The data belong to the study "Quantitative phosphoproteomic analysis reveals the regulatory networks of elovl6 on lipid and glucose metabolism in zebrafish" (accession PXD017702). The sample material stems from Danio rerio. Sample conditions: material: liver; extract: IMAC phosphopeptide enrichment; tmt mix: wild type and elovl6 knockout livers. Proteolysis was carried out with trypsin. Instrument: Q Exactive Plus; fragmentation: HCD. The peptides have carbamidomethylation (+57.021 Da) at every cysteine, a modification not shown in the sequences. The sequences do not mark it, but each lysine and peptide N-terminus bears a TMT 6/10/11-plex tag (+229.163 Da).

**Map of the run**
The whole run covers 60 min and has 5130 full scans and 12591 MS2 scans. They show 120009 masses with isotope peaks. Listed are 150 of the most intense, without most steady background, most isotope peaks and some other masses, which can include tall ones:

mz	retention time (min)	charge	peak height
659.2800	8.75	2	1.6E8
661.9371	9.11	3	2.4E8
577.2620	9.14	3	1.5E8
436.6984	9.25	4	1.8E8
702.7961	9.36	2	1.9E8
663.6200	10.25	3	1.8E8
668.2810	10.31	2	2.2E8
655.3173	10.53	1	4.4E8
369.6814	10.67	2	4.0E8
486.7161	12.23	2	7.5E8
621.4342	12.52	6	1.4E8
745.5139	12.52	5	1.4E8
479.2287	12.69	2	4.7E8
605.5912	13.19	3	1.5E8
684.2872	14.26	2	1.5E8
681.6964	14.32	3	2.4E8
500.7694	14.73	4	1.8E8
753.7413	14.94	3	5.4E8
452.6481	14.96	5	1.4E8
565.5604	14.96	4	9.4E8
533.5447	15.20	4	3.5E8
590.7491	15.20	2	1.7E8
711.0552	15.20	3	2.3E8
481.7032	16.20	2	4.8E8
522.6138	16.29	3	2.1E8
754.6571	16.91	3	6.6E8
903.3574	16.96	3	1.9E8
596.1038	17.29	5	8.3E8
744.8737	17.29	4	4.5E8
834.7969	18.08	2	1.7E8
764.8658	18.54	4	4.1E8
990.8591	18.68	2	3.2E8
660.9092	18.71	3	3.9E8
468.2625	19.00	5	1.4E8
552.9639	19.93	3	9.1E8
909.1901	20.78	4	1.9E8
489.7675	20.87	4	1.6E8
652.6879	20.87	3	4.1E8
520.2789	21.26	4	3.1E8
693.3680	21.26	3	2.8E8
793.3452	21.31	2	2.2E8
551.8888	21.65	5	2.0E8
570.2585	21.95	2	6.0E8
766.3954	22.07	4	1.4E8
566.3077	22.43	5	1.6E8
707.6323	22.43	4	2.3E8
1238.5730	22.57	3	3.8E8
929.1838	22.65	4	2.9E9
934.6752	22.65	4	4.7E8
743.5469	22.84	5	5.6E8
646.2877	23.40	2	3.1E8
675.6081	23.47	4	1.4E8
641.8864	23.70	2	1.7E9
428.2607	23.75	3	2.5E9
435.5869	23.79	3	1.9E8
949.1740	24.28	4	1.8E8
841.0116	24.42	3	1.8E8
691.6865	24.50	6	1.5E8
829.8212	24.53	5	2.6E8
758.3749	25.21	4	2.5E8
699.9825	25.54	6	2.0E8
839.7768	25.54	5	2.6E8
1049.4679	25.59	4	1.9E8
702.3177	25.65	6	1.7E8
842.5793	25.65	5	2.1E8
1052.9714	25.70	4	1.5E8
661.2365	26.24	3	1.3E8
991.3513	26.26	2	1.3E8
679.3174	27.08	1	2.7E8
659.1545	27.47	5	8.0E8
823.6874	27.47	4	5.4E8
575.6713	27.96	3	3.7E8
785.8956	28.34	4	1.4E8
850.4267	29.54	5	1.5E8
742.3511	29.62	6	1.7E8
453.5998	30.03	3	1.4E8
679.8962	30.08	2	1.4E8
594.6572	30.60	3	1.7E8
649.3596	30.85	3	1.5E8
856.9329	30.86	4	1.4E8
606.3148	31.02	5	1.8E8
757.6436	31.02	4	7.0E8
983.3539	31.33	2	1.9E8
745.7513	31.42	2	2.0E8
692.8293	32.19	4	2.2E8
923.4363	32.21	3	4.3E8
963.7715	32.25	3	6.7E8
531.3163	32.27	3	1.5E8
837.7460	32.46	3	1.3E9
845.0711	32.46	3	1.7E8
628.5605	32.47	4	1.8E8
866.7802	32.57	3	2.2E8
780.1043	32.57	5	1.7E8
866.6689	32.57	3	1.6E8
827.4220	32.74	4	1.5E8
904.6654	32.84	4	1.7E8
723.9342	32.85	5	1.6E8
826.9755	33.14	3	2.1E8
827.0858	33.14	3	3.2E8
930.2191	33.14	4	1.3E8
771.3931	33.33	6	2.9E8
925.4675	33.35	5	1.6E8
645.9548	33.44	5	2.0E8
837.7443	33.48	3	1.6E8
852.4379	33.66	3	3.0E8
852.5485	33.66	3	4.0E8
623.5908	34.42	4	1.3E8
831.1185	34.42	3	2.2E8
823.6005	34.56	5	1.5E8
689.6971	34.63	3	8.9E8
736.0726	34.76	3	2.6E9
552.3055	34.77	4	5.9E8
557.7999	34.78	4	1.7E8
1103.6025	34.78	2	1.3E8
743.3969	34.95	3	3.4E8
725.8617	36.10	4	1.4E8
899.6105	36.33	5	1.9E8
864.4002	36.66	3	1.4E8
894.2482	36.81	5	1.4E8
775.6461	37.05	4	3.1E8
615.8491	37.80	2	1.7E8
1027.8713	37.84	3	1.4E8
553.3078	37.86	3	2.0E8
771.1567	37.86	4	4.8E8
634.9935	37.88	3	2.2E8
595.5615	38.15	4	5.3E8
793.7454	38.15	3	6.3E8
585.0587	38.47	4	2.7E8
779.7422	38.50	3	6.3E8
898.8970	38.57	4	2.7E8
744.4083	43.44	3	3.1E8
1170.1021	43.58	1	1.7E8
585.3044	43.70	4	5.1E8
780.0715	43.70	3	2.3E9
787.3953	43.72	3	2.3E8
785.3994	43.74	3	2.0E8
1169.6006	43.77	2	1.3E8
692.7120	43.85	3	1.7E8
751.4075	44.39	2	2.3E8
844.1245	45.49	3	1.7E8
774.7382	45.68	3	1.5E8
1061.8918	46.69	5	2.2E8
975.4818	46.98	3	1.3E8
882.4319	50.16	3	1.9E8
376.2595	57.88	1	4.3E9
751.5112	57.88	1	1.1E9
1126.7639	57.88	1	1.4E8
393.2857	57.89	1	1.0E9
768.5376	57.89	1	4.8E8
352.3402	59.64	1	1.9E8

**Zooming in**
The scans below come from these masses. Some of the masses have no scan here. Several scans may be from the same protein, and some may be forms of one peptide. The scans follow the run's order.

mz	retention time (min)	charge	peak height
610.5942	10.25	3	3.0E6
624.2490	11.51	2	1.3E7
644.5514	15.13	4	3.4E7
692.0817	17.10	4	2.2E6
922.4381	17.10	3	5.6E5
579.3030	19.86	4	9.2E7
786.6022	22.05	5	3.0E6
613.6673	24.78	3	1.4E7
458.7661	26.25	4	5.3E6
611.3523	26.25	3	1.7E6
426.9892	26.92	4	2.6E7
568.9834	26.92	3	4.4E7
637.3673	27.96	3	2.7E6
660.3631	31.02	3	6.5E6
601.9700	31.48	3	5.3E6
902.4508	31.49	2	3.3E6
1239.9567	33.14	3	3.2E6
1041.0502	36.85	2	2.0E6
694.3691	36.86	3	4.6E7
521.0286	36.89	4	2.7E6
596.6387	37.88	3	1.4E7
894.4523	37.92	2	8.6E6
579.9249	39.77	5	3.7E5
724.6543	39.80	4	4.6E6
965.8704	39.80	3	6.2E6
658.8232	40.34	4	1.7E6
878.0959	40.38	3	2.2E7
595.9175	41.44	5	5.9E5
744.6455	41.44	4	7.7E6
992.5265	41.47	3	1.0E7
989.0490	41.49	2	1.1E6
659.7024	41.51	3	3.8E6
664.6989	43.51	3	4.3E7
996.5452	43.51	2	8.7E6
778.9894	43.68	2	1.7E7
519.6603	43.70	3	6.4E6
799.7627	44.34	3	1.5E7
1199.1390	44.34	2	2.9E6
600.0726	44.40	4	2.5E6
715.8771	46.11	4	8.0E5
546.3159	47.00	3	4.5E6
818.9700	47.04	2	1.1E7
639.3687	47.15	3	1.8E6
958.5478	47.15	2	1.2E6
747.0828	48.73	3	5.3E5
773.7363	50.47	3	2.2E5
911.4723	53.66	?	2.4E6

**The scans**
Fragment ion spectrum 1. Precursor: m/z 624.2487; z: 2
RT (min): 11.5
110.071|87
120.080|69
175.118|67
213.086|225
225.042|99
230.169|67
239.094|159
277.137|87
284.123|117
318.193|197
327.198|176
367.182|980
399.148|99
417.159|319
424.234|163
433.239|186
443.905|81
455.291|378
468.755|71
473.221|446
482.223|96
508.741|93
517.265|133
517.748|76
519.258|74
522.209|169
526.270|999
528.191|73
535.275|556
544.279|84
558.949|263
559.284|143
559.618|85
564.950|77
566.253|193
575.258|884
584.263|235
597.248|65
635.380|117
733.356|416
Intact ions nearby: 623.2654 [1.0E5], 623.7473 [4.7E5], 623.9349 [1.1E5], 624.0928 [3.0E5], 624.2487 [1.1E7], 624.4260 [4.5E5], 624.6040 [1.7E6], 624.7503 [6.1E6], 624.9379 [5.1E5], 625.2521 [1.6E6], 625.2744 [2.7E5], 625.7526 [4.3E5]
Peptide call: RS(ph)PT(ph)PDAD (confidence 0.99)
Annotation: 213.09 [internal PD] | 230.17 [tag ion] | 284.12 [internal PDA] | 367.18 [b4-H3PO4++] | 399.15 [y4-H2O] | 417.16 [y4] | 455.29 [b2-H3PO4] | 473.22 [b6-H3PO4++] | 508.74 [b7-H3PO4++] | 522.21 [b6++] | 575.26 [parent-H3PO4++] | 597.25 [y6-H3PO4] | 733.36 [b4-H3PO4]

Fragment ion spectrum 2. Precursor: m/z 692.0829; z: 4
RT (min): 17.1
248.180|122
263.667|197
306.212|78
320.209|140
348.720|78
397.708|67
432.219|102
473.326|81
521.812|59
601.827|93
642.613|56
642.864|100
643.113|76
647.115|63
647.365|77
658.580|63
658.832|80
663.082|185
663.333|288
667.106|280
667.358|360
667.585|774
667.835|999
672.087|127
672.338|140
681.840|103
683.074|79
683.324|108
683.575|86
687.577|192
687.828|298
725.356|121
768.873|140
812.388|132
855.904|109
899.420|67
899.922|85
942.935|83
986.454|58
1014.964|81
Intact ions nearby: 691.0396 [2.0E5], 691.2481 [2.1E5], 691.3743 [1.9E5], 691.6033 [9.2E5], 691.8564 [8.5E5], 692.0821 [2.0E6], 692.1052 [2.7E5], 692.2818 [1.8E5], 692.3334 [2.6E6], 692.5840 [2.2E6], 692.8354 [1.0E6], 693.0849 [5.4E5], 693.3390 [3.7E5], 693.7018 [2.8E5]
Peptide call: RAS(ph)IGSSSSSSSCCSSPAARPK (confidence 0.99)
Annotation: 263.67 [b3-H3PO4++] | 320.21 [b4-H3PO4++] | 348.72 [b5-H3PO4++] | 397.71 [b5++] | 432.22 [b6-H2O++] | 473.33 [y2] | 521.81 [y8++] | 601.83 [y9++] | 667.59 [parent-H3PO4++++] | 667.84 [parent-H3PO4++++ isotope] | 681.84 [y10++] | 687.58 [parent-H2O++++] | 687.83 [parent-NH3++++] | 725.36 [y11++] | 768.87 [y12++] | 812.39 [y13++] | 855.90 [y14++] | 899.42 [y15++] | 899.92 [y15++ isotope] | 942.94 [y16++] | 986.45 [y17++] | 1014.96 [y18++]

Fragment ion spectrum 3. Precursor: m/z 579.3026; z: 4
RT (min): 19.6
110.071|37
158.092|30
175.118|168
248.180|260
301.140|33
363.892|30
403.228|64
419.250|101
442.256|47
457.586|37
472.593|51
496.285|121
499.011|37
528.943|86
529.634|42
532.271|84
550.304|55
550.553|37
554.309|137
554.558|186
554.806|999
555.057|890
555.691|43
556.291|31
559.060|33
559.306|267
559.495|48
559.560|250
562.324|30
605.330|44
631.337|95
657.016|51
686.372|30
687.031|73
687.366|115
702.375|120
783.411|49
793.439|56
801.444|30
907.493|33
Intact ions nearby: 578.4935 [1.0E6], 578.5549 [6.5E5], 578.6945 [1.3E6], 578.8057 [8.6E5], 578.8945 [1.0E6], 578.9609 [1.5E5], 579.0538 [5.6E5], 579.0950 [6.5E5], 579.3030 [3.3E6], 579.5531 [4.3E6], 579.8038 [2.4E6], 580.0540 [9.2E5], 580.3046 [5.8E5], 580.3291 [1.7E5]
Peptide call: no reliable match

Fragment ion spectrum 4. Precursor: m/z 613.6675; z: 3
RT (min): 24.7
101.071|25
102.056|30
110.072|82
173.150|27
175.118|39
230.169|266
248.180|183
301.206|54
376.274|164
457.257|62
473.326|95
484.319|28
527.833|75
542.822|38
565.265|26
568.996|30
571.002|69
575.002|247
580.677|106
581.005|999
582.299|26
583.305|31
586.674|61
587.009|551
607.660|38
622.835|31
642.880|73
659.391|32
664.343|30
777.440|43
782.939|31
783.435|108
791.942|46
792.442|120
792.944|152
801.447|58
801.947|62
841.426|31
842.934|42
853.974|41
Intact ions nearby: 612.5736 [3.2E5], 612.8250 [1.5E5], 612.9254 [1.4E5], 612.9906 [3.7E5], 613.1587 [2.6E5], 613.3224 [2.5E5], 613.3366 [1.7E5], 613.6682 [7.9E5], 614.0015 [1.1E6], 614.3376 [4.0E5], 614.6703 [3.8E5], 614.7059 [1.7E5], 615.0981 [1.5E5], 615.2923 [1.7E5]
Peptide call: ASS(ph)TESSFKK (confidence 0.60) / AS(ph)STESSFKK (confidence 0.35)
Positional isomers that this scan does not fully resolve.
Annotation, assuming the first: 102.06 [imm. E] | 230.17 [tag ion] | 301.21 [b1] | 376.27 [y1] | 457.26 [b3-H3PO4] | 484.32 [y4++] | 527.83 [y5++] | 581.01 [parent-H3PO4+++] | 607.66 [parent-H2O+++] | 642.88 [y7++]

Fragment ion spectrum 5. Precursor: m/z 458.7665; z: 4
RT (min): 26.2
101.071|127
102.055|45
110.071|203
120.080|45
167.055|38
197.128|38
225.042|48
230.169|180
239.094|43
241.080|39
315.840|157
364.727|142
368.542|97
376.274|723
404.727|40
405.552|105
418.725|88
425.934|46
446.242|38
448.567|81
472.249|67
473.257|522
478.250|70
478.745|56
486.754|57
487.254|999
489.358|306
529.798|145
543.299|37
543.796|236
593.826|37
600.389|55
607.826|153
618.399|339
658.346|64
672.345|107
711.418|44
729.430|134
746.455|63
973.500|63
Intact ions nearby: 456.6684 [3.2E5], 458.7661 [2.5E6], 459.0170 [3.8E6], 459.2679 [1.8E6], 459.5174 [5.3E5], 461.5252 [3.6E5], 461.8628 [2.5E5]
Peptide call: TDRFSHIQEIK (confidence 0.99)
Annotation: 101.07 [imm. Q] | 102.06 [imm. E] | 110.07 [imm. H] | 120.08 [imm. F] | 230.17 [tag ion] | 364.73 [y4-H2O++] | 376.27 [y1] | 405.55 [b8+++] | 418.73 [b5++] | 446.24 [b2] | 448.57 [b9+++] | 478.25 [b6-H2O++] | 478.75 [b6-NH3++] | 487.25 [b6++] | 489.36 [y2] | 543.80 [b7++] | 600.39 [y3-H2O] | 607.83 [b8++] | 618.40 [y3] | 672.35 [b9++] | 729.43 [y4-NH3] | 746.46 [y4] | 973.50 [b6]

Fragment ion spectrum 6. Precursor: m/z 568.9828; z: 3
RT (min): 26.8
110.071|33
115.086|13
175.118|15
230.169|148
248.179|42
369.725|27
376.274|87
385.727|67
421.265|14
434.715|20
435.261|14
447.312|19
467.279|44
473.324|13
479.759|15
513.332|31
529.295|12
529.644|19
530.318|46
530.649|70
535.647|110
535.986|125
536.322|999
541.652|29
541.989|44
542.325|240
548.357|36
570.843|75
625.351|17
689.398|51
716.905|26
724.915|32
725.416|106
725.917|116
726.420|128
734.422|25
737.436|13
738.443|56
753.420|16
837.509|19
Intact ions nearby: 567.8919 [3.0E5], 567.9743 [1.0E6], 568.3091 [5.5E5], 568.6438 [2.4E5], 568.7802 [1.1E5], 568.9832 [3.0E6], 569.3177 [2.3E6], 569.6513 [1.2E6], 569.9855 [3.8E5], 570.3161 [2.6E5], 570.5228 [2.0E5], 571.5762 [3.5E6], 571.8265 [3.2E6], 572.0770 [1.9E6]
Peptide call: PAS(ph)FRVPQHK (confidence 0.99)
Annotation: 110.07 [imm. H] | 230.17 [tag ion] | 369.73 [y4++] | 376.27 [y1] | 385.73 [b5-H3PO4++] | 434.72 [b5++] | 435.26 [b6-H3PO4++] | 467.28 [b3-H3PO4] | 513.33 [y2] | 536.32 [parent-H3PO4+++] | 570.84 [y7++] | 738.44 [y4] | 837.51 [y5]

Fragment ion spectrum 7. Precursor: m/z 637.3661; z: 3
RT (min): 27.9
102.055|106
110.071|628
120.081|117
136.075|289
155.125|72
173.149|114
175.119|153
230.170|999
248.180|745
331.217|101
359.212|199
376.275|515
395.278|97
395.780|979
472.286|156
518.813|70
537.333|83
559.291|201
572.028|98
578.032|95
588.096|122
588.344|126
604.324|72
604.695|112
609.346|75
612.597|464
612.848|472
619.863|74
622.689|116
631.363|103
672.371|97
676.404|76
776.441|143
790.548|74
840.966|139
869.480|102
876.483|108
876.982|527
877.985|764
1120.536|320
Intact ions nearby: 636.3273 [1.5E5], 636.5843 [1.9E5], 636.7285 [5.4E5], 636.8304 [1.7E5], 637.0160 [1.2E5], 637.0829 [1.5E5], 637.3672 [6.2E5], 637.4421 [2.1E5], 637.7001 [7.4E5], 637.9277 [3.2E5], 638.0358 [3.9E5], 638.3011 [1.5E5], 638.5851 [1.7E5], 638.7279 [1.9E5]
Peptide call: EAEITTMDGKK (confidence 0.99)
Annotation: 102.06 [imm. E] | 230.17 [tag ion] | 331.22 [a1] | 359.21 [b1] | 376.28 [y1] | 395.78 [y3++] | 518.81 [y5++] | 559.29 [b3] | 619.86 [y7++] | 631.36 [parent-H2O+++] | 672.37 [b4] | 676.40 [y8++] | 776.44 [y10++] | 790.55 [y3] | 1120.54 [b8]

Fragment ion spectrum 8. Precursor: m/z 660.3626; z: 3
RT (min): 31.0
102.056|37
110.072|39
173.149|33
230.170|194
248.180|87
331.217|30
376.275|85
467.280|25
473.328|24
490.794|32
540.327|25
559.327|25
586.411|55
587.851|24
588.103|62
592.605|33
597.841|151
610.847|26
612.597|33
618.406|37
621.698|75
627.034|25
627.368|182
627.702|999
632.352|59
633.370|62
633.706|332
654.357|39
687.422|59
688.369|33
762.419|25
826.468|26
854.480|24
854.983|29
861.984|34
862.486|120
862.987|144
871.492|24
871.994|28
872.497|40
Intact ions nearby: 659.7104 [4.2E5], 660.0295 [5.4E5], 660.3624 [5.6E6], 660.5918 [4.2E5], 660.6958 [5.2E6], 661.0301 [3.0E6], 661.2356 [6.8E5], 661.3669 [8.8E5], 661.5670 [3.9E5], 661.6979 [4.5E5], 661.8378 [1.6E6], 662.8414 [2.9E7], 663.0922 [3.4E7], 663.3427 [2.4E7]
Peptide call: TYEKVDS(ph)LEK (confidence 0.99)
Annotation: 102.06 [imm. E] | 230.17 [tag ion] | 331.22 [b1] | 376.28 [y1] | 490.79 [b4++] | 540.33 [b5++] | 597.84 [b6++] | 618.41 [y3] | 627.70 [parent-H3PO4+++] | 632.35 [b7-H3PO4++] | 654.36 [parent-H2O+++] | 687.42 [y4-H3PO4]

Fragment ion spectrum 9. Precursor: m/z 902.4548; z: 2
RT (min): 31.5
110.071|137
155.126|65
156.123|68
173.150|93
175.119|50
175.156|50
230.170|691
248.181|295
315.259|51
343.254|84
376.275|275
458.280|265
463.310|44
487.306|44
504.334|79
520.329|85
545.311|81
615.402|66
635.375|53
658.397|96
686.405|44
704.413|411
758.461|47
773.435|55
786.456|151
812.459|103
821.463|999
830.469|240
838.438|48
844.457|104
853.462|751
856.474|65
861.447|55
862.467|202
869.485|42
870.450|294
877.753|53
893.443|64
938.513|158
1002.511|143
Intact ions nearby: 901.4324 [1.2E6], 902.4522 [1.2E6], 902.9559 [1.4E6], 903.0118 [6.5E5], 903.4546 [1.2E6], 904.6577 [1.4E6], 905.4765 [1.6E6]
Peptide call: LDSLQM(ox)S(ph)PSGSK (confidence 0.99)
Annotation: 230.17 [tag ion] | 315.26 [a1] | 343.25 [b1] | 376.28 [y1] | 458.28 [b2] | 463.31 [y2] | 520.33 [y3] | 545.31 [b3] | 658.40 [b4] | 686.41 [y5-H2O] | 704.41 [y5] | 758.46 [a5] | 773.44 [y6-H3PO4] | 786.46 [b5] | 853.46 [parent-H3PO4++] | 870.45 [parent-CH4SO++] | 893.44 [parent-H2O++] | 1002.51 [b7-H3PO4]

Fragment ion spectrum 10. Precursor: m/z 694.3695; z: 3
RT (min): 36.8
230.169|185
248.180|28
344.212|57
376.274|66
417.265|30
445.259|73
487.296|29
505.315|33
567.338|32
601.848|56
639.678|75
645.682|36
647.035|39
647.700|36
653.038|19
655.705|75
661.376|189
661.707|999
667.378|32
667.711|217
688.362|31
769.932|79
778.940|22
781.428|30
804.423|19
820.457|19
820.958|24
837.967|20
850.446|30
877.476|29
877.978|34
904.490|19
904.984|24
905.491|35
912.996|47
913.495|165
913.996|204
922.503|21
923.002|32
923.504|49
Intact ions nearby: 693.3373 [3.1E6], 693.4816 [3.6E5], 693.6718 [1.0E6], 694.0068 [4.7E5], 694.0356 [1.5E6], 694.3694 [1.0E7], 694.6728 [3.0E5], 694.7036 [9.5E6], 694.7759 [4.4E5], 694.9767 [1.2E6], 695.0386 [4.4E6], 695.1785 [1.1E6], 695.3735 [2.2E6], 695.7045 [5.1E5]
Peptide call: NTPSFKS(ph)FEEK (confidence 0.95)
Annotation: 230.17 [tag ion] | 344.21 [b1] | 376.27 [y1] | 417.27 [a2] | 445.26 [b2] | 505.32 [y2] | 567.34 [b6++] | 601.85 [b7-H3PO4++] | 661.71 [parent-H3PO4+++] | 688.36 [parent-H2O+++] | 769.93 [y9-H3PO4++] | 781.43 [y4] | 804.42 [b10-H3PO4++] | 820.46 [y10-H3PO4++] | 820.96 [y10-H3PO4++ isotope] | 850.45 [y5-H3PO4]

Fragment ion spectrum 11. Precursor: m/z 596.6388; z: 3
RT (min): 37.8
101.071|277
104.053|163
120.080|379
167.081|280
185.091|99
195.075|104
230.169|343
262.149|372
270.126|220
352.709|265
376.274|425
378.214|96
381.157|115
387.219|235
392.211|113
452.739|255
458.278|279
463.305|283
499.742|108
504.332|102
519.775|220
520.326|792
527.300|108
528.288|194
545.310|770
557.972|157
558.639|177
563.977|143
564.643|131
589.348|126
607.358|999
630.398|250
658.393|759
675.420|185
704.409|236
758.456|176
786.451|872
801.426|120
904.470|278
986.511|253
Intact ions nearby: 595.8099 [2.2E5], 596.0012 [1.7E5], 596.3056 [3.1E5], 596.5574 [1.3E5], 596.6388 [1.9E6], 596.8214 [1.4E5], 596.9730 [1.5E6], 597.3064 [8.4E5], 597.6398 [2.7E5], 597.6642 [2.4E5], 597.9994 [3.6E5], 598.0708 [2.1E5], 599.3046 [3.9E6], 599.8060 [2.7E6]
Compared with scan 9, this peptide measures about 16.00 Da lighter. Recurring here: that scan's b2, b3, b4, b5, y1, y2, y3 and y5.
Peptide call: LDSLQMS(ph)PSGSK (confidence 0.99)
Annotation: 101.07 [imm. Q] | 104.05 [imm. M] | 167.08 [internal PS-H2O] | 185.09 [internal PS] | 230.17 [tag ion] | 352.71 [y5++] | 376.27 [y1] | 387.22 [y6-H3PO4++] | 452.74 [y7-H3PO4++] | 458.28 [b2] | 463.31 [y2] | 520.33 [y3] | 527.30 [b3-H2O] | 545.31 [b3] | 563.98 [parent-H3PO4+++] | 589.35 [y4-H2O] | 607.36 [y4] | 630.40 [a4] | 658.39 [b4] | 704.41 [y5] | 758.46 [a5] | 786.45 [b5] | 904.47 [y7-H3PO4] | 986.51 [b7-H3PO4]

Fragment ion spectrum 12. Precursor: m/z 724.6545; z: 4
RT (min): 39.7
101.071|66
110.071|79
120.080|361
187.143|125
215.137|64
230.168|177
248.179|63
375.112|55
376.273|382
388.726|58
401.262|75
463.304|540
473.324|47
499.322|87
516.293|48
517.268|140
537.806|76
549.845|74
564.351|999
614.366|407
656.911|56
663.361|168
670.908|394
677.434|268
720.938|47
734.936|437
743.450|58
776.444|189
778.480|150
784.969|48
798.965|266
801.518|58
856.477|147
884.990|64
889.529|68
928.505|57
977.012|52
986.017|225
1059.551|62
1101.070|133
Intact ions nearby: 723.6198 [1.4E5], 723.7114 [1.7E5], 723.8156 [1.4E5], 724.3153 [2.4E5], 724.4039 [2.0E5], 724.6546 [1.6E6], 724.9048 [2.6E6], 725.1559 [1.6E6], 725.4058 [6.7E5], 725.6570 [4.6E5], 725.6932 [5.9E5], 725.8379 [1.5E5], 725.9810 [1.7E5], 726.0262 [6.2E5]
Peptide call: DVKPVTEIQQN(deam)GSDFTITSK (confidence 0.99)
Annotation: 101.07 [imm. Q] | 120.08 [imm. F] | 187.14 [internal TI-CO] | 215.14 [internal TI] | 230.17 [tag ion] | 375.11 [internal N(deam)GSD] | 376.27 [y1] | 401.26 [b3++] | 463.30 [y2] | 499.32 [b5++] | 549.85 [b6++] | 564.35 [y3] | 614.37 [b7++] | 670.91 [b8++] | 677.43 [y4] | 734.94 [b9++] | 778.48 [y5] | 798.97 [b10++] | 801.52 [b3] | 856.48 [b11++] | 884.99 [b12++] | 928.51 [b13++] | 977.01 [b14-H2O++] | 986.02 [b14++] | 1059.55 [b15++] | 1101.07 [b16-H2O++]

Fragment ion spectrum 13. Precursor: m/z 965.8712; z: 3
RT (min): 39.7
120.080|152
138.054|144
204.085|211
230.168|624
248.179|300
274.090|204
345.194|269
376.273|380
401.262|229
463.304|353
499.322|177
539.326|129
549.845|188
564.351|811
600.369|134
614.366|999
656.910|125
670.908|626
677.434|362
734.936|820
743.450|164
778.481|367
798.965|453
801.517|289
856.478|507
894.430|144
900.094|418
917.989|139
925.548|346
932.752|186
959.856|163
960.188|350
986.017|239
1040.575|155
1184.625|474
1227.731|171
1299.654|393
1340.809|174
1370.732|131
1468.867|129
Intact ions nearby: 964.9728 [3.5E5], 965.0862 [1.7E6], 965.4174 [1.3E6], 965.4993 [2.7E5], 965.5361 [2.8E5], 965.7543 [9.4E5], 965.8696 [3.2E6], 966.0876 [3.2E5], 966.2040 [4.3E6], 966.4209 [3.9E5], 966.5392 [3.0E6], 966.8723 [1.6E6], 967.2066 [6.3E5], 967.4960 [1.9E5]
Same neutral mass as scan 12, in a different charge state and at about the same time. Shared peaks include that scan's b10++, b11++, b14++, y1, y2, y3, y4 and y5.
Peptide call: DVKPVTEIQQN(deam)GSDFTITSK (confidence 0.99)
Annotation: 120.08 [imm. F] | 230.17 [tag ion] | 345.19 [b1] | 376.27 [y1] | 401.26 [b3++] | 463.30 [y2] | 499.32 [b5++] | 549.85 [b6++] | 564.35 [y3] | 614.37 [b7++] | 670.91 [b8++] | 677.43 [y4] | 734.94 [b9++] | 778.48 [y5] | 798.97 [b10++] | 801.52 [b3] | 856.48 [b11++] | 925.55 [y6] | 959.86 [parent-H2O+++] | 960.19 [parent-NH3+++] | 986.02 [b14++] | 1040.58 [y7] | 1184.63 [y9] | 1227.73 [b7] | 1299.65 [y10] | 1340.81 [b8] | 1468.87 [b9]

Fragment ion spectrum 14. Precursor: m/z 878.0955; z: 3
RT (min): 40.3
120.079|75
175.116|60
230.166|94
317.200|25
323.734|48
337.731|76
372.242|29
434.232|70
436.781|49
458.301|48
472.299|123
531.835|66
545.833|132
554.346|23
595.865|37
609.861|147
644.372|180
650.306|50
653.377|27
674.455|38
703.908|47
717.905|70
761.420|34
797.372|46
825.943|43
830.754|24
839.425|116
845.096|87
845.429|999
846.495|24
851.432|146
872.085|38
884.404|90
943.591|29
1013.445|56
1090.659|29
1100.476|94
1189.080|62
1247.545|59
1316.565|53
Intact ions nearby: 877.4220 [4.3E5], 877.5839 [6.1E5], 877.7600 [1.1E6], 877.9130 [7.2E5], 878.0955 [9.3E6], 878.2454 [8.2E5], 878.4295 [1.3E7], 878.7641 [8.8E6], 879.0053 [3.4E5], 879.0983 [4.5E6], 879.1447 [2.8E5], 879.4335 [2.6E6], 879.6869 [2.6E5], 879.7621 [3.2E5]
Peptide call: SKPTAFQS(ph)FSESFSETSAR (confidence 0.99)
Annotation: 120.08 [imm. F] | 175.12 [y1] | 230.17 [tag ion] | 317.20 [b1] | 337.73 [b2++] | 434.23 [y4] | 436.78 [b4++] | 472.30 [b5++] | 545.83 [b6++] | 609.86 [b7++] | 644.37 [b8-H3PO4++] | 650.31 [y6] | 674.46 [b2] | 717.91 [b9-H3PO4++] | 761.42 [b10-H3PO4++] | 797.37 [y7] | 825.94 [b11-H3PO4++] | 845.43 [parent-H3PO4+++] | 872.09 [parent-H2O+++] | 884.40 [y8] | 943.59 [b5] | 1013.45 [y9] | 1090.66 [b6] | 1100.48 [y10] | 1247.55 [y11] | 1316.57 [y12-H3PO4]

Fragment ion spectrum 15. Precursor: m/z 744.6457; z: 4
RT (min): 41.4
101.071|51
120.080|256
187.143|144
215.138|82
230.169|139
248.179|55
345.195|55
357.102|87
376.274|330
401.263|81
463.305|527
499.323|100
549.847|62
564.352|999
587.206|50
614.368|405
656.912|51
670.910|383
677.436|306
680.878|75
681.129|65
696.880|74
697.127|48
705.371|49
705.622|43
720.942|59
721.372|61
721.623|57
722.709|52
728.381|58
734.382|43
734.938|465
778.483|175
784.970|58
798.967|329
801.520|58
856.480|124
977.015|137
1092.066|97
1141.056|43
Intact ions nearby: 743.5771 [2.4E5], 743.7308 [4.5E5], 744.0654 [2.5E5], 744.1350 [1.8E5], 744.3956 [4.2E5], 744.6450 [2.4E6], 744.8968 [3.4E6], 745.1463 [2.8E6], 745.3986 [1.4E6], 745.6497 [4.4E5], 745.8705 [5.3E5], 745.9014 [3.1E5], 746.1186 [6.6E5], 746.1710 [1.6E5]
Against scan 13, this peptide measures about 79.96 Da heavier. Shared peaks include that scan's b9++, b10++, b11++, y1, y2, y3, y4 and y5.
Peptide call: DVKPVTEIQQN(deam)GS(ph)DFTITSK (confidence 0.90)
Annotation: 101.07 [imm. Q] | 120.08 [imm. F] | 187.14 [internal TI-CO] | 215.14 [internal TI] | 230.17 [tag ion] | 345.20 [b1] | 376.27 [y1] | 401.26 [b3++] | 463.31 [y2] | 499.32 [b5++] | 549.85 [b6++] | 564.35 [y3] | 614.37 [b7++] | 670.91 [b8++] | 677.44 [y4] | 734.94 [b9++] | 778.48 [y5] | 798.97 [b10++] | 801.52 [b3] | 856.48 [b11++] | 977.02 [b14-H3PO4++] | 1141.06 [b16-H2O++]

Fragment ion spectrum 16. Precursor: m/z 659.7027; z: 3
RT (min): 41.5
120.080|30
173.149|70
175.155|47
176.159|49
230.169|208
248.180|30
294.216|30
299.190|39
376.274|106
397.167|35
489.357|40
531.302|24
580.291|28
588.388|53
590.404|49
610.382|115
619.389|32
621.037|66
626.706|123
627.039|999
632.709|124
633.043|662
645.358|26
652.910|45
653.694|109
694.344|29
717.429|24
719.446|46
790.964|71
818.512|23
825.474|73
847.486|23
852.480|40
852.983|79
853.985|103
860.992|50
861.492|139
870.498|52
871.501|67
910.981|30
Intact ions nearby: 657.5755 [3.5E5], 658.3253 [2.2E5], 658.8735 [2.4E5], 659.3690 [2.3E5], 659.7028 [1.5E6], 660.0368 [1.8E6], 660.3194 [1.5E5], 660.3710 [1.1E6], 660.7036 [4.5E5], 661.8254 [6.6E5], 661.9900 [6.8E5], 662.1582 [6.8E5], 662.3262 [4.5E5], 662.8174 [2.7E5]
Peptide call: S(ph)FEEKVETLK (confidence 0.99)
Annotation: 120.08 [imm. F] | 230.17 [tag ion] | 376.27 [y1] | 397.17 [b1] | 489.36 [y2] | 531.30 [b5-H3PO4++] | 580.29 [b5++] | 588.39 [y6++] | 590.40 [y3] | 627.04 [parent-H3PO4+++] | 645.36 [b7-H3PO4++] | 652.91 [y7++] | 653.69 [parent-H2O+++] | 694.34 [b7++] | 717.43 [y8++] | 719.45 [y4] | 790.96 [y9++] | 818.51 [y5]

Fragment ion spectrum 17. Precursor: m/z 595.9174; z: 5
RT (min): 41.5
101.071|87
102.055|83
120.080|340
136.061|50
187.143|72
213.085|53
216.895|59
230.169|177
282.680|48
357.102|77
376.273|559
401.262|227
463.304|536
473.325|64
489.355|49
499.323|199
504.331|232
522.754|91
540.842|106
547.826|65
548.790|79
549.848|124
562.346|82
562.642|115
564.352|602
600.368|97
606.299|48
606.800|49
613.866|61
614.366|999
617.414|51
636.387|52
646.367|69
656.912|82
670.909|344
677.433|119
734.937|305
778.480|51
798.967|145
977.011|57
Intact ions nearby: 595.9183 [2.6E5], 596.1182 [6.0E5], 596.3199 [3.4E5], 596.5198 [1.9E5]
The same neutral mass as scan 15, at another charge and at about the same time. Recurring here: that scan's b8++, b9++, b10++, y1, y2, y3, y4 and y5.
Peptide call: DVKPVTEIQQN(deam)GS(ph)DFTITSK (confidence 0.80) / DVKPVTEIQQNGS(ph)DFTITSK picked at isotope +1 (confidence 0.10)
The 1 Da shift has two readings: isotope or deamidation.
Annotation, assuming the first: 101.07 [imm. Q] | 102.06 [imm. E] | 120.08 [imm. F] | 230.17 [tag ion] | 282.68 [y3++] | 376.27 [y1] | 401.26 [b3++] | 463.30 [y2] | 499.32 [b5++] | 540.84 [b6-H2O++] | 549.85 [b6++] | 564.35 [y3] | 614.37 [b7++] | 670.91 [b8++] | 677.43 [y4] | 734.94 [b9++] | 778.48 [y5] | 798.97 [b10++] | 977.01 [b14-H3PO4++]

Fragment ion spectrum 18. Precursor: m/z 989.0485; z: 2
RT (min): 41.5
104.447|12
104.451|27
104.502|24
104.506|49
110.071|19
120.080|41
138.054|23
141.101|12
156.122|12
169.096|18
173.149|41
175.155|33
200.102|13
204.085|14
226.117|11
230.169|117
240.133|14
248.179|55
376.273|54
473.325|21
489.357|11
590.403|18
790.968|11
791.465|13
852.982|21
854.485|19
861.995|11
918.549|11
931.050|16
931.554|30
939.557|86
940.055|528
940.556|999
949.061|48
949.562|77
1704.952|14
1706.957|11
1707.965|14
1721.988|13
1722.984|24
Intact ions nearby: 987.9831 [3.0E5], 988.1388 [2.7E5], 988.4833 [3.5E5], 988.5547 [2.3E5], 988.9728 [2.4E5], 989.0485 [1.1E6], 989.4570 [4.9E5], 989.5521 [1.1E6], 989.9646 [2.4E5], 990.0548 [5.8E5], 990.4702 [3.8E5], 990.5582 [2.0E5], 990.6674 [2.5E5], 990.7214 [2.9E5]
The same neutral mass as scan 16, at another charge and at about the same time. The peaks in common include that scan's y1, y2, y3 and y9++.
Peptide call: S(ph)FEEKVETLK (confidence 0.90)
Annotation: 120.08 [imm. F] | 230.17 [tag ion] | 376.27 [y1] | 489.36 [y2] | 590.40 [y3] | 790.97 [y9++] | 791.47 [y9++ isotope] | 940.06 [parent-H3PO4++] | 940.56 [parent-H3PO4++ isotope]

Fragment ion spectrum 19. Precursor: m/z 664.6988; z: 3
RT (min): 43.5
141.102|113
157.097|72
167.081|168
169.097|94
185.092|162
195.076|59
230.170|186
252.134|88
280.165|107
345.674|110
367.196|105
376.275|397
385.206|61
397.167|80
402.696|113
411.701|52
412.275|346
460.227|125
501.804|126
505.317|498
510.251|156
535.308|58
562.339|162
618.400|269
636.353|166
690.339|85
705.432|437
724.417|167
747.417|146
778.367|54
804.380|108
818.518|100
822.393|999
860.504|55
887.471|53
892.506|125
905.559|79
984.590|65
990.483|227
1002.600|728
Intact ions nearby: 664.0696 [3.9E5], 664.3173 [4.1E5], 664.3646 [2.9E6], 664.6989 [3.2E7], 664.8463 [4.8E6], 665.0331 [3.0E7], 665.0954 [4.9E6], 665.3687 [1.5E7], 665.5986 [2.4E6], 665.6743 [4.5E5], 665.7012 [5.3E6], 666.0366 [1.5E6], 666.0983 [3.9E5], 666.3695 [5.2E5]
Peptide call: S(ph)LPTNPAPSLSLEK (confidence 0.99)
Annotation: 141.10 [internal PA-CO] | 157.10 [internal PS-CO] | 167.08 [internal PS-H2O] | 169.10 [internal PA] | 185.09 [internal PS] | 230.17 [tag ion] | 376.28 [y1] | 385.21 [internal PSLS] | 397.17 [b1] | 412.28 [b2-H3PO4] | 501.80 [y7++] | 505.32 [y2] | 510.25 [b2] | 618.40 [y3] | 690.34 [b4-H2O] | 705.43 [y4] | 724.42 [b5-H3PO4] | 804.38 [b5-H2O] | 818.52 [y5] | 822.39 [b5] | 892.51 [b7-H3PO4] | 984.59 [y7-H2O] | 990.48 [b7] | 1002.60 [y7]

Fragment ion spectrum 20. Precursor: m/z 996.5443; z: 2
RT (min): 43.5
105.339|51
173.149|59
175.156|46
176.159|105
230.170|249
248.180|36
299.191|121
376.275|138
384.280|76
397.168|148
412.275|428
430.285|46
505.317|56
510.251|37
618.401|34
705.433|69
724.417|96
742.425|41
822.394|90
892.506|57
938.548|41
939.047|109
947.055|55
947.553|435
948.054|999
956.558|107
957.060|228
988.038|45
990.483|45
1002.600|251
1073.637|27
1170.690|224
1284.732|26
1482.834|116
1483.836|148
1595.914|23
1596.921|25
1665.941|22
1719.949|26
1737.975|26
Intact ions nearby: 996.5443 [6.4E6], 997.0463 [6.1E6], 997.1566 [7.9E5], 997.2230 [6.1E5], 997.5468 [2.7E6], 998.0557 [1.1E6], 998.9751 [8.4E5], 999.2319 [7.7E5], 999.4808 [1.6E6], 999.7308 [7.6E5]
Same neutral mass as scan 19, at another charge and at about the same time. Recurring here: scan 19's b2, b5, b7, y1, y2, y3, y4 and y7.
Peptide call: S(ph)LPTNPAPSLSLEK (confidence 0.99)
Annotation: 230.17 [tag ion] | 376.28 [y1] | 397.17 [b1] | 412.28 [b2-H3PO4] | 505.32 [y2] | 510.25 [b2] | 618.40 [y3] | 705.43 [y4] | 724.42 [b5-H3PO4] | 822.39 [b5] | 892.51 [b7-H3PO4] | 947.55 [parent-H3PO4++] | 988.04 [parent-NH3++] | 990.48 [b7] | 1002.60 [y7] | 1073.64 [y8] | 1170.69 [y9] | 1284.73 [y10] | 1482.83 [y12] | 1483.84 [y12 isotope] | 1595.91 [y13] | 1596.92 [y13 isotope]

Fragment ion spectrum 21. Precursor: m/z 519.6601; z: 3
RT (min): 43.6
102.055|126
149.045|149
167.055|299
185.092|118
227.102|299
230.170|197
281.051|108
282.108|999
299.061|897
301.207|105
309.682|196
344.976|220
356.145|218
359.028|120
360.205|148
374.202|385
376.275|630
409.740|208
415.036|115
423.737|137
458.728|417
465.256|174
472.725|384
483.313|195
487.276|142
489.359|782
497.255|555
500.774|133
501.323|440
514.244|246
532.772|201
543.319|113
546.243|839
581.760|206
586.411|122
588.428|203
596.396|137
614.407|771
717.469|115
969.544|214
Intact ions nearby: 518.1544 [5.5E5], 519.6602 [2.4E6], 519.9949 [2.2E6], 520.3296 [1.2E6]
Peptide call: AISLPEEVIK (confidence 0.99)
Annotation: 102.06 [imm. E] | 230.17 [tag ion] | 301.21 [b1] | 356.15 [internal PEE] | 376.28 [y1] | 483.31 [b3-H2O] | 489.36 [y2] | 501.32 [b3] | 586.41 [a4] | 588.43 [y3] | 596.40 [b4-H2O] | 614.41 [b4] | 717.47 [y4] | 969.54 [b7]

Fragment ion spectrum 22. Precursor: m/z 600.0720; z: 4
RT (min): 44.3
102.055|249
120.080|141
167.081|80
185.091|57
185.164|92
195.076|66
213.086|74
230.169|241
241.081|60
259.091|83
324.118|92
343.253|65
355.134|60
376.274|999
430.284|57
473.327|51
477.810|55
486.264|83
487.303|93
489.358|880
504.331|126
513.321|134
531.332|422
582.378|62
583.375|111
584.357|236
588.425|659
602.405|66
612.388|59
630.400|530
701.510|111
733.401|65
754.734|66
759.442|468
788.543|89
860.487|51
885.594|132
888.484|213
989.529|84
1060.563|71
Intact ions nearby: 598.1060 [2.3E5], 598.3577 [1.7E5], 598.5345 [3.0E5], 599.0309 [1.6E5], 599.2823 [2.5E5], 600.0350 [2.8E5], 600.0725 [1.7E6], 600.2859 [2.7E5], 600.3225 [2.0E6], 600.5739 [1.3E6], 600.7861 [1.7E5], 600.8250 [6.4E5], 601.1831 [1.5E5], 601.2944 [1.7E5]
Peptide call: LSTVEETAGNNS(ph)PSIVLK (confidence 0.99)
Annotation: 102.06 [imm. E] | 167.08 [internal PS-H2O] | 185.09 [internal PS] | 230.17 [tag ion] | 241.08 [internal EE-H2O] | 259.09 [internal EE] | 343.25 [b1] | 376.27 [y1] | 430.28 [b2] | 477.81 [y7-H3PO4++] | 489.36 [y2] | 513.32 [b3-H2O] | 531.33 [b3] | 588.43 [y3] | 602.41 [a4] | 612.39 [b4-H2O] | 630.40 [b4] | 701.51 [y4] | 759.44 [b5] | 788.54 [y5] | 860.49 [a6] | 885.59 [y6] | 888.48 [b6] | 989.53 [b7] | 1060.56 [b8]

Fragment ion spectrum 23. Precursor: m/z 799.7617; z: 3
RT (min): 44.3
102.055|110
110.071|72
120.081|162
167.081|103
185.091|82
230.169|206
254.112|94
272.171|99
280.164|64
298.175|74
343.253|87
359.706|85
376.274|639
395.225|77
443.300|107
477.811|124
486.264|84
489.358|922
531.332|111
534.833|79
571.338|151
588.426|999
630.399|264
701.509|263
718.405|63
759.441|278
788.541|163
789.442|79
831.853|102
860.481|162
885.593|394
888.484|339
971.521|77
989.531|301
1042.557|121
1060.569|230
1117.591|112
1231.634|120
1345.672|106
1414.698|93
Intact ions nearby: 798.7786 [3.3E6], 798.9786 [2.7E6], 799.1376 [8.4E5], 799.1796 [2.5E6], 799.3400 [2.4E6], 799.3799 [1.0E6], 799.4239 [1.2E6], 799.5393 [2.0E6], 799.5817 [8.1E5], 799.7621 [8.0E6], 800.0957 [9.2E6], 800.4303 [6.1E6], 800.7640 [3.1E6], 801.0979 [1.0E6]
Same neutral mass as scan 22, in a different charge state and at about the same time. The peaks in common include scan 22's b7, b8, y1, y2, y3, y4, y5 and y6.
Peptide call: LSTVEETAGNNS(ph)PSIVLK (confidence 0.99)
Annotation: 102.06 [imm. E] | 167.08 [internal PS-H2O] | 185.09 [internal PS] | 230.17 [tag ion] | 280.16 [internal PSI-H2O] | 298.18 [internal PSI] | 343.25 [b1] | 376.27 [y1] | 443.30 [y6++] | 477.81 [y7-H3PO4++] | 489.36 [y2] | 531.33 [b3] | 534.83 [y8-H3PO4++] | 588.43 [y3] | 630.40 [b4] | 701.51 [y4] | 759.44 [b5] | 788.54 [y5] | 885.59 [y6] | 888.48 [b6] | 971.52 [b7-H2O] | 989.53 [b7] | 1042.56 [b8-H2O] | 1060.57 [b8] | 1117.59 [b9] | 1231.63 [b10] | 1345.67 [b11] | 1414.70 [b12-H3PO4]

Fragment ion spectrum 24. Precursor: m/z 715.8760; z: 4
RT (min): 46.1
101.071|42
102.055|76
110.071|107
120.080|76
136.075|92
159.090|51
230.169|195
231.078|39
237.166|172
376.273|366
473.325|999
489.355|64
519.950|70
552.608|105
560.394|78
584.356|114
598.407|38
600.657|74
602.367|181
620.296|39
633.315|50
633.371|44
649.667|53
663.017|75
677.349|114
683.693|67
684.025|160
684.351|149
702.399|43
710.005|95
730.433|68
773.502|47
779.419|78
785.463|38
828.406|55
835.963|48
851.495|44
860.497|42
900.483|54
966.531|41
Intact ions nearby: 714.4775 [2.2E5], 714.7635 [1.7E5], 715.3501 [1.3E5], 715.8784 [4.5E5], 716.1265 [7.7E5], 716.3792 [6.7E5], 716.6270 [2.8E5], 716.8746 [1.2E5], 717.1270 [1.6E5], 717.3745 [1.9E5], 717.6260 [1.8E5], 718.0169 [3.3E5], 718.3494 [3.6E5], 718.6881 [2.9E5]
Peptide call: S(ph)LEKLHS(ph)LEIEM(ox)TLEPK (confidence 0.90)
Annotation: 102.06 [imm. E] | 110.07 [imm. H] | 230.17 [tag ion] | 237.17 [y2++] | 376.27 [y1] | 473.33 [y2] | 552.61 [b9+++] | 584.36 [y3-H2O] | 602.37 [y3] | 633.32 [b11+++] | 779.42 [b9-H3PO4++] | 828.41 [b9++] | 835.96 [b10-H3PO4++] | 900.48 [b11-H3PO4++]

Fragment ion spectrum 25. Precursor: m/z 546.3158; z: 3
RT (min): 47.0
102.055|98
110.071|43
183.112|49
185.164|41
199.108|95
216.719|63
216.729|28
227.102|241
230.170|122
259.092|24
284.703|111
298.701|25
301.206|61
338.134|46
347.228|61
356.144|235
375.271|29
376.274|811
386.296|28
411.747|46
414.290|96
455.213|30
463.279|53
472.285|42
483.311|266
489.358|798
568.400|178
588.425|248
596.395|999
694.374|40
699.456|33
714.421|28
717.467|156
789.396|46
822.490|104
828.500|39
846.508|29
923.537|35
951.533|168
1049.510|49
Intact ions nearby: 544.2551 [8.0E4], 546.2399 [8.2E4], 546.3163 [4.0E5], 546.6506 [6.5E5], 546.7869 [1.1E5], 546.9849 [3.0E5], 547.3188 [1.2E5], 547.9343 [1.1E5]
Against scan 21, this peptide measures about 79.97 Da heavier. Shared peaks include scan 21's b1, y1, y2, y3 and y4. Shifted by that mass: that scan's b4 to 694.37, b7 to 1049.51.
Peptide call: AIS(ph)LPEEVIK (confidence 0.99)
Annotation: 102.06 [imm. E] | 199.11 [internal PE-CO] | 227.10 [internal PE] | 230.17 [tag ion] | 259.09 [internal EE] | 301.21 [b1] | 338.13 [internal PEE-H2O] | 356.14 [internal PEE] | 376.27 [y1] | 386.30 [a2] | 414.29 [b2] | 455.21 [internal PEEV] | 463.28 [y6-H2O++] | 472.29 [y6++] | 483.31 [b3-H3PO4] | 489.36 [y2] | 588.43 [y3] | 596.40 [b4-H3PO4] | 694.37 [b4] | 699.46 [y4-H2O] | 717.47 [y4] | 822.49 [b6-H3PO4] | 828.50 [y5-H2O] | 846.51 [y5] | 951.53 [b7-H3PO4] | 1049.51 [b7]

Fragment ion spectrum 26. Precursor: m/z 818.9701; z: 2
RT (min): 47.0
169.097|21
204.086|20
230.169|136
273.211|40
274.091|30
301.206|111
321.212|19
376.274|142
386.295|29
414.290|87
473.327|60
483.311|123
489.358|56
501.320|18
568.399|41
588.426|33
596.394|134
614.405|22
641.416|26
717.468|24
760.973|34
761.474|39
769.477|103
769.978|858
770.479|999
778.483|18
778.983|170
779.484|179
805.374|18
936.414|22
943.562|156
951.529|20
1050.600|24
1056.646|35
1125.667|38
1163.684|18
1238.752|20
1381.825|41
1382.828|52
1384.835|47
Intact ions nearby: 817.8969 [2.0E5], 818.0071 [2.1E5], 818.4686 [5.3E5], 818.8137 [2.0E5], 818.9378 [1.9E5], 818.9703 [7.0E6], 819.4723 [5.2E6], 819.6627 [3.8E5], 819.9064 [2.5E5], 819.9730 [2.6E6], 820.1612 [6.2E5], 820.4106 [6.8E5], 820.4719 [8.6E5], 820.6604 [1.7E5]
Same neutral mass as scan 25, in a different charge state and at about the same time. Recurring here: scan 25's b1, b2, y1, y2, y3 and y4.
Peptide call: AIS(ph)LPEEVIK (confidence 0.99)
Annotation: 230.17 [tag ion] | 273.21 [a1] | 301.21 [b1] | 376.27 [y1] | 386.30 [a2] | 414.29 [b2] | 483.31 [b3-H3PO4] | 489.36 [y2] | 588.43 [y3] | 596.39 [b4-H3PO4] | 717.47 [y4] | 769.98 [parent-H3PO4++] | 770.48 [parent-H3PO4++ isotope] | 943.56 [y6] | 951.53 [b7-H3PO4] | 1050.60 [b8-H3PO4] | 1056.65 [y7] | 1125.67 [y8-H3PO4] | 1163.68 [b9-H3PO4] | 1238.75 [y9-H3PO4]

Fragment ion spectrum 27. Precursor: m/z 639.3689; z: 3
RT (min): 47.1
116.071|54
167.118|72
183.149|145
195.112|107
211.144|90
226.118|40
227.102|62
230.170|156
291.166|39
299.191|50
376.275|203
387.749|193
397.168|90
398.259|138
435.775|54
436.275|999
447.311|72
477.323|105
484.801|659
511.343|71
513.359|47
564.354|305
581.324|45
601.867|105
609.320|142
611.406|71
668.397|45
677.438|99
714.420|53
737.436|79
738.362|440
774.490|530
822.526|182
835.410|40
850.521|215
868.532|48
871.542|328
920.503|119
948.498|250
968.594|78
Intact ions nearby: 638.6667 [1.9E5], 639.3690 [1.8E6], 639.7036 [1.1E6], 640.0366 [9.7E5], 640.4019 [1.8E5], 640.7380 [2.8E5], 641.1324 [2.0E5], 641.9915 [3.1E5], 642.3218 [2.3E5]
Peptide call: S(ph)VIEPLPPPLSTK (confidence 0.99)
Annotation: 167.12 [internal PP-CO] | 183.15 [internal PL-CO] | 195.11 [internal PP] | 211.14 [internal PL] | 227.10 [internal EP] | 230.17 [tag ion] | 376.28 [y1] | 387.75 [y5++] | 397.17 [b1] | 398.26 [b2-H3PO4] | 436.28 [y6++] | 477.32 [y2] | 484.80 [y7++] | 511.34 [b3-H3PO4] | 564.35 [y3] | 581.32 [a3] | 609.32 [b3] | 677.44 [y4] | 737.44 [b5-H3PO4] | 738.36 [b4] | 774.49 [y5] | 835.41 [b5] | 850.52 [b6-H3PO4] | 871.54 [y6] | 920.50 [a6] | 948.50 [b6] | 968.59 [y7]

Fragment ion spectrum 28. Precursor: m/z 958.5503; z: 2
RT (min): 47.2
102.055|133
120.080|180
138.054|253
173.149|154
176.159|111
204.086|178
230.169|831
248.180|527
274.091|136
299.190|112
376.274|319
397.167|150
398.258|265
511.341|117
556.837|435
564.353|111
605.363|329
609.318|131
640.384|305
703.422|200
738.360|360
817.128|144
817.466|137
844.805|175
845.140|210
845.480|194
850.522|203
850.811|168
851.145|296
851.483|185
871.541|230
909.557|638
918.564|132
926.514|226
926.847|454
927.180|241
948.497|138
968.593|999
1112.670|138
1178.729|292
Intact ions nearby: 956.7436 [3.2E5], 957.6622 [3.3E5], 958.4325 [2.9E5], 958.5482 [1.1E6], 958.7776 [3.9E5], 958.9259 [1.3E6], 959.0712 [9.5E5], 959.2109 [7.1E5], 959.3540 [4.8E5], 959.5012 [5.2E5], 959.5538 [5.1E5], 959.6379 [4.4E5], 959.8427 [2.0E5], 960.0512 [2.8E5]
The same neutral mass as scan 27, at another charge and at about the same time. Shared peaks include that scan's b1, b3, b4, b6, y1, y3, y6 and y7.
Peptide call: S(ph)VIEPLPPPLSTK (confidence 0.99)
Annotation: 102.06 [imm. E] | 230.17 [tag ion] | 376.27 [y1] | 397.17 [b1] | 398.26 [b2-H3PO4] | 511.34 [b3-H3PO4] | 564.35 [y3] | 609.32 [b3] | 640.38 [b4-H3PO4] | 738.36 [b4] | 850.52 [b6-H3PO4] | 871.54 [y6] | 909.56 [parent-H3PO4++] | 948.50 [b6] | 968.59 [y7] | 1178.73 [y9]

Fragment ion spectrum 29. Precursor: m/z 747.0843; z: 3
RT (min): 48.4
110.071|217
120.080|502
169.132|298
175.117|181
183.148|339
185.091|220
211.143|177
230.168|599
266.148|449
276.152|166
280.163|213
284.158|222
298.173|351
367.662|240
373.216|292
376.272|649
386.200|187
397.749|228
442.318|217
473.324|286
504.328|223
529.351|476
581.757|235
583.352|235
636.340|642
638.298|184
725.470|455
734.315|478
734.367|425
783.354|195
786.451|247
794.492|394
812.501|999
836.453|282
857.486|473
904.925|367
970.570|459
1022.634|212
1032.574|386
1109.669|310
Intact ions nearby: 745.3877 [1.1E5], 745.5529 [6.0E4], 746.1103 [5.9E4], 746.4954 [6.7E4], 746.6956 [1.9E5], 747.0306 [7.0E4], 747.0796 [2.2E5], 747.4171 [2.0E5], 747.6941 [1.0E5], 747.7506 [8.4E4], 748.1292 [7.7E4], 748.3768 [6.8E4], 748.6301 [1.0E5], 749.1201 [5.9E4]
Peptide call: VISPVSPISPVSLPPS(ph)PTR (confidence 0.98)
Annotation: 175.12 [y1] | 183.15 [internal PI-CO] | 185.09 [internal SP] | 211.14 [internal PI] | 230.17 [tag ion] | 266.15 [internal SPV-H2O] | 280.16 [internal ISP-H2O] | 284.16 [internal SPV] | 298.17 [internal ISP] | 367.66 [y6++] | 373.22 [y3] | 442.32 [b2] | 529.35 [b3] | 636.34 [y6-H3PO4] | 725.47 [b5] | 734.32 [y6] | 794.49 [b6-H2O] | 812.50 [b6] | 836.45 [y8-H3PO4] | 1022.63 [b8] | 1032.57 [y10-H3PO4] | 1109.67 [b9]

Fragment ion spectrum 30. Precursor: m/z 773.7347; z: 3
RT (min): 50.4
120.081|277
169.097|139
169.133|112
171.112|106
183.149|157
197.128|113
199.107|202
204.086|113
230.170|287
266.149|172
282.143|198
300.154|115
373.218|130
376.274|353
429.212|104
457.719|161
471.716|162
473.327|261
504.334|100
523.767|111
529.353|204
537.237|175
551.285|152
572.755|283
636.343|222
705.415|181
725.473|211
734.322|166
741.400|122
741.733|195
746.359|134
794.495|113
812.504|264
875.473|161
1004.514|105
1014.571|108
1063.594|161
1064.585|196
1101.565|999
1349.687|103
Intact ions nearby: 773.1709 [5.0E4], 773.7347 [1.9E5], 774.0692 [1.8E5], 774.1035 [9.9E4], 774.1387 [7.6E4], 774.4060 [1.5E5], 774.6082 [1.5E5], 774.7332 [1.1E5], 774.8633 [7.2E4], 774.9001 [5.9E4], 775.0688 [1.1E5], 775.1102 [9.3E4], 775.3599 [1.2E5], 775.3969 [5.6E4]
Against scan 29, the neutral mass is about 79.95 Da heavier. Shared peaks include scan 29's b3, b5, b6, y3 and y6.
Peptide call: VISPVSPIS(ph)PVSLPPS(ph)PTR (confidence 0.70) / VISPVSPISPVS(ph)LPPS(ph)PTR (confidence 0.20)
Positional isomers that this scan does not fully resolve.
Annotation, assuming the first: 230.17 [tag ion] | 373.22 [y3] | 529.35 [b3] | 636.34 [y6-H3PO4] | 725.47 [b5] | 734.32 [y6] | 794.50 [b6-H2O] | 812.50 [b6]

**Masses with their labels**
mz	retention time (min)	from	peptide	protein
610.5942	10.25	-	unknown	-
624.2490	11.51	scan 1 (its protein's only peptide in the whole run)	RS(ph)PT(ph)PDAD	srsf7a (rests on one peptide)
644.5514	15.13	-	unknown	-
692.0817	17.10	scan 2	RAS(ph)IGSSSSSSSCCSSPAARPK	cobll1b
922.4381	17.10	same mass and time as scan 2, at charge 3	RAS(ph)IGSSSSSSSCCSSPAARPK	cobll1b
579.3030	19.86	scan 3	unknown	-
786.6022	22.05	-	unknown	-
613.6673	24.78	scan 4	ASS(ph)TESSFKK (site uncertain)	cobll1b
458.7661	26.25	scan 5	TDRFSHIQEIK	fabp10a
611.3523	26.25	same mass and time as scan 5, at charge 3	TDRFSHIQEIK	fabp10a
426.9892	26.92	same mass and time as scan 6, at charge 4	PAS(ph)FRVPQHK	cobll1b
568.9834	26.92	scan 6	PAS(ph)FRVPQHK	cobll1b
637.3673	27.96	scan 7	EAEITTMDGKK	fabp10a
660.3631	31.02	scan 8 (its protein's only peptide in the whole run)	TYEKVDS(ph)LEK	arhgap46b (rests on one peptide)
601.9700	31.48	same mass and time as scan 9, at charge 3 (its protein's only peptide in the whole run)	LDSLQM(ox)S(ph)PSGSK	hnf1ba (rests on one peptide)
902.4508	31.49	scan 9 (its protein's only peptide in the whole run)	LDSLQM(ox)S(ph)PSGSK	hnf1ba (rests on one peptide)
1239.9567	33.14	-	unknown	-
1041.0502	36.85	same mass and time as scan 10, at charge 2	NTPSFKS(ph)FEEK	tpd52
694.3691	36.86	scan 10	NTPSFKS(ph)FEEK	tpd52
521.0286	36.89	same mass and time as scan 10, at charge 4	NTPSFKS(ph)FEEK	tpd52
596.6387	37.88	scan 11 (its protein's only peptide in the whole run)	LDSLQMS(ph)PSGSK	hnf1ba (rests on one peptide)
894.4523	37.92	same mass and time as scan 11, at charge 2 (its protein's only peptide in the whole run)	LDSLQMS(ph)PSGSK	hnf1ba (rests on one peptide)
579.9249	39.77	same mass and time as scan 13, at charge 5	DVKPVTEIQQN(deam)GSDFTITSK	fabp10a
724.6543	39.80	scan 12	DVKPVTEIQQN(deam)GSDFTITSK	fabp10a
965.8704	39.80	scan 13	DVKPVTEIQQN(deam)GSDFTITSK	fabp10a
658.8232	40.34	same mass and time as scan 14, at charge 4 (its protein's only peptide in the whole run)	SKPTAFQS(ph)FSESFSETSAR	vipas39 (rests on one peptide)
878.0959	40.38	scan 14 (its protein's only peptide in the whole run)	SKPTAFQS(ph)FSESFSETSAR	vipas39 (rests on one peptide)
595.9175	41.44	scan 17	DVKPVTEIQQN(deam)GS(ph)DFTITSK (uncertain)	fabp10a
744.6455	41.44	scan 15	DVKPVTEIQQN(deam)GS(ph)DFTITSK	fabp10a
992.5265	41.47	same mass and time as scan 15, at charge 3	DVKPVTEIQQN(deam)GS(ph)DFTITSK	fabp10a
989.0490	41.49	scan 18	S(ph)FEEKVETLK	tpd52
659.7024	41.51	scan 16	S(ph)FEEKVETLK	tpd52
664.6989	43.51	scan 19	S(ph)LPTNPAPSLSLEK	cobll1b
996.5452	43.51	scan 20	S(ph)LPTNPAPSLSLEK	cobll1b
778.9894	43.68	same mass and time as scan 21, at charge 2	AISLPEEVIK	fabp10a
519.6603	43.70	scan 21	AISLPEEVIK	fabp10a
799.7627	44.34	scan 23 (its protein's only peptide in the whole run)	LSTVEETAGNNS(ph)PSIVLK	si:dkeyp-115e12.6 (rests on one peptide)
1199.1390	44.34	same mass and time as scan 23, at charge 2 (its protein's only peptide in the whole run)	LSTVEETAGNNS(ph)PSIVLK	si:dkeyp-115e12.6 (rests on one peptide)
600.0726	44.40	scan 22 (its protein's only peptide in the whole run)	LSTVEETAGNNS(ph)PSIVLK	si:dkeyp-115e12.6 (rests on one peptide)
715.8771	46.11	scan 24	S(ph)LEKLHS(ph)LEIEM(ox)TLEPK	cobll1b
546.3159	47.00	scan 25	AIS(ph)LPEEVIK	fabp10a
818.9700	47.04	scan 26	AIS(ph)LPEEVIK	fabp10a
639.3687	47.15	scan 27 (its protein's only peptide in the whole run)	S(ph)VIEPLPPPLSTK	pak1 (rests on one peptide)
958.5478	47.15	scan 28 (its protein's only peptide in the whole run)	S(ph)VIEPLPPPLSTK	pak1 (rests on one peptide)
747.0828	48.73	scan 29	VISPVSPISPVSLPPS(ph)PTR	cobll1b
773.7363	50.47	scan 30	VISPVSPIS(ph)PVSLPPS(ph)PTR (site uncertain)	cobll1b
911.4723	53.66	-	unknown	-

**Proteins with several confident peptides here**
- Scans 2, 4, 6, 19, 20, 24, 29 and 30: 6 peptides of Cordon-bleu protein-like 1b (cobll1b, A0A8M6Z2T6). These scans cover residues 244-262, 378-387, 694-710, 854-863, 877-898 and 964-977 of its 1089 residues.
- Scans 5, 7, 12, 13, 15, 17, 21, 25 and 26: 4 peptides of Fatty acid-binding protein 10-A, liver basic (fabp10a, Q9I8L5). These scans cover residues 21-30, 34-53, 68-78 and 94-104 of its 126 residues.
- Scans 10, 16 and 18: 2 peptides of Tumor protein D52 isoform X1 (tpd52, A0A8M2B6H9). These scans cover residues 191-206 of its 246 residues.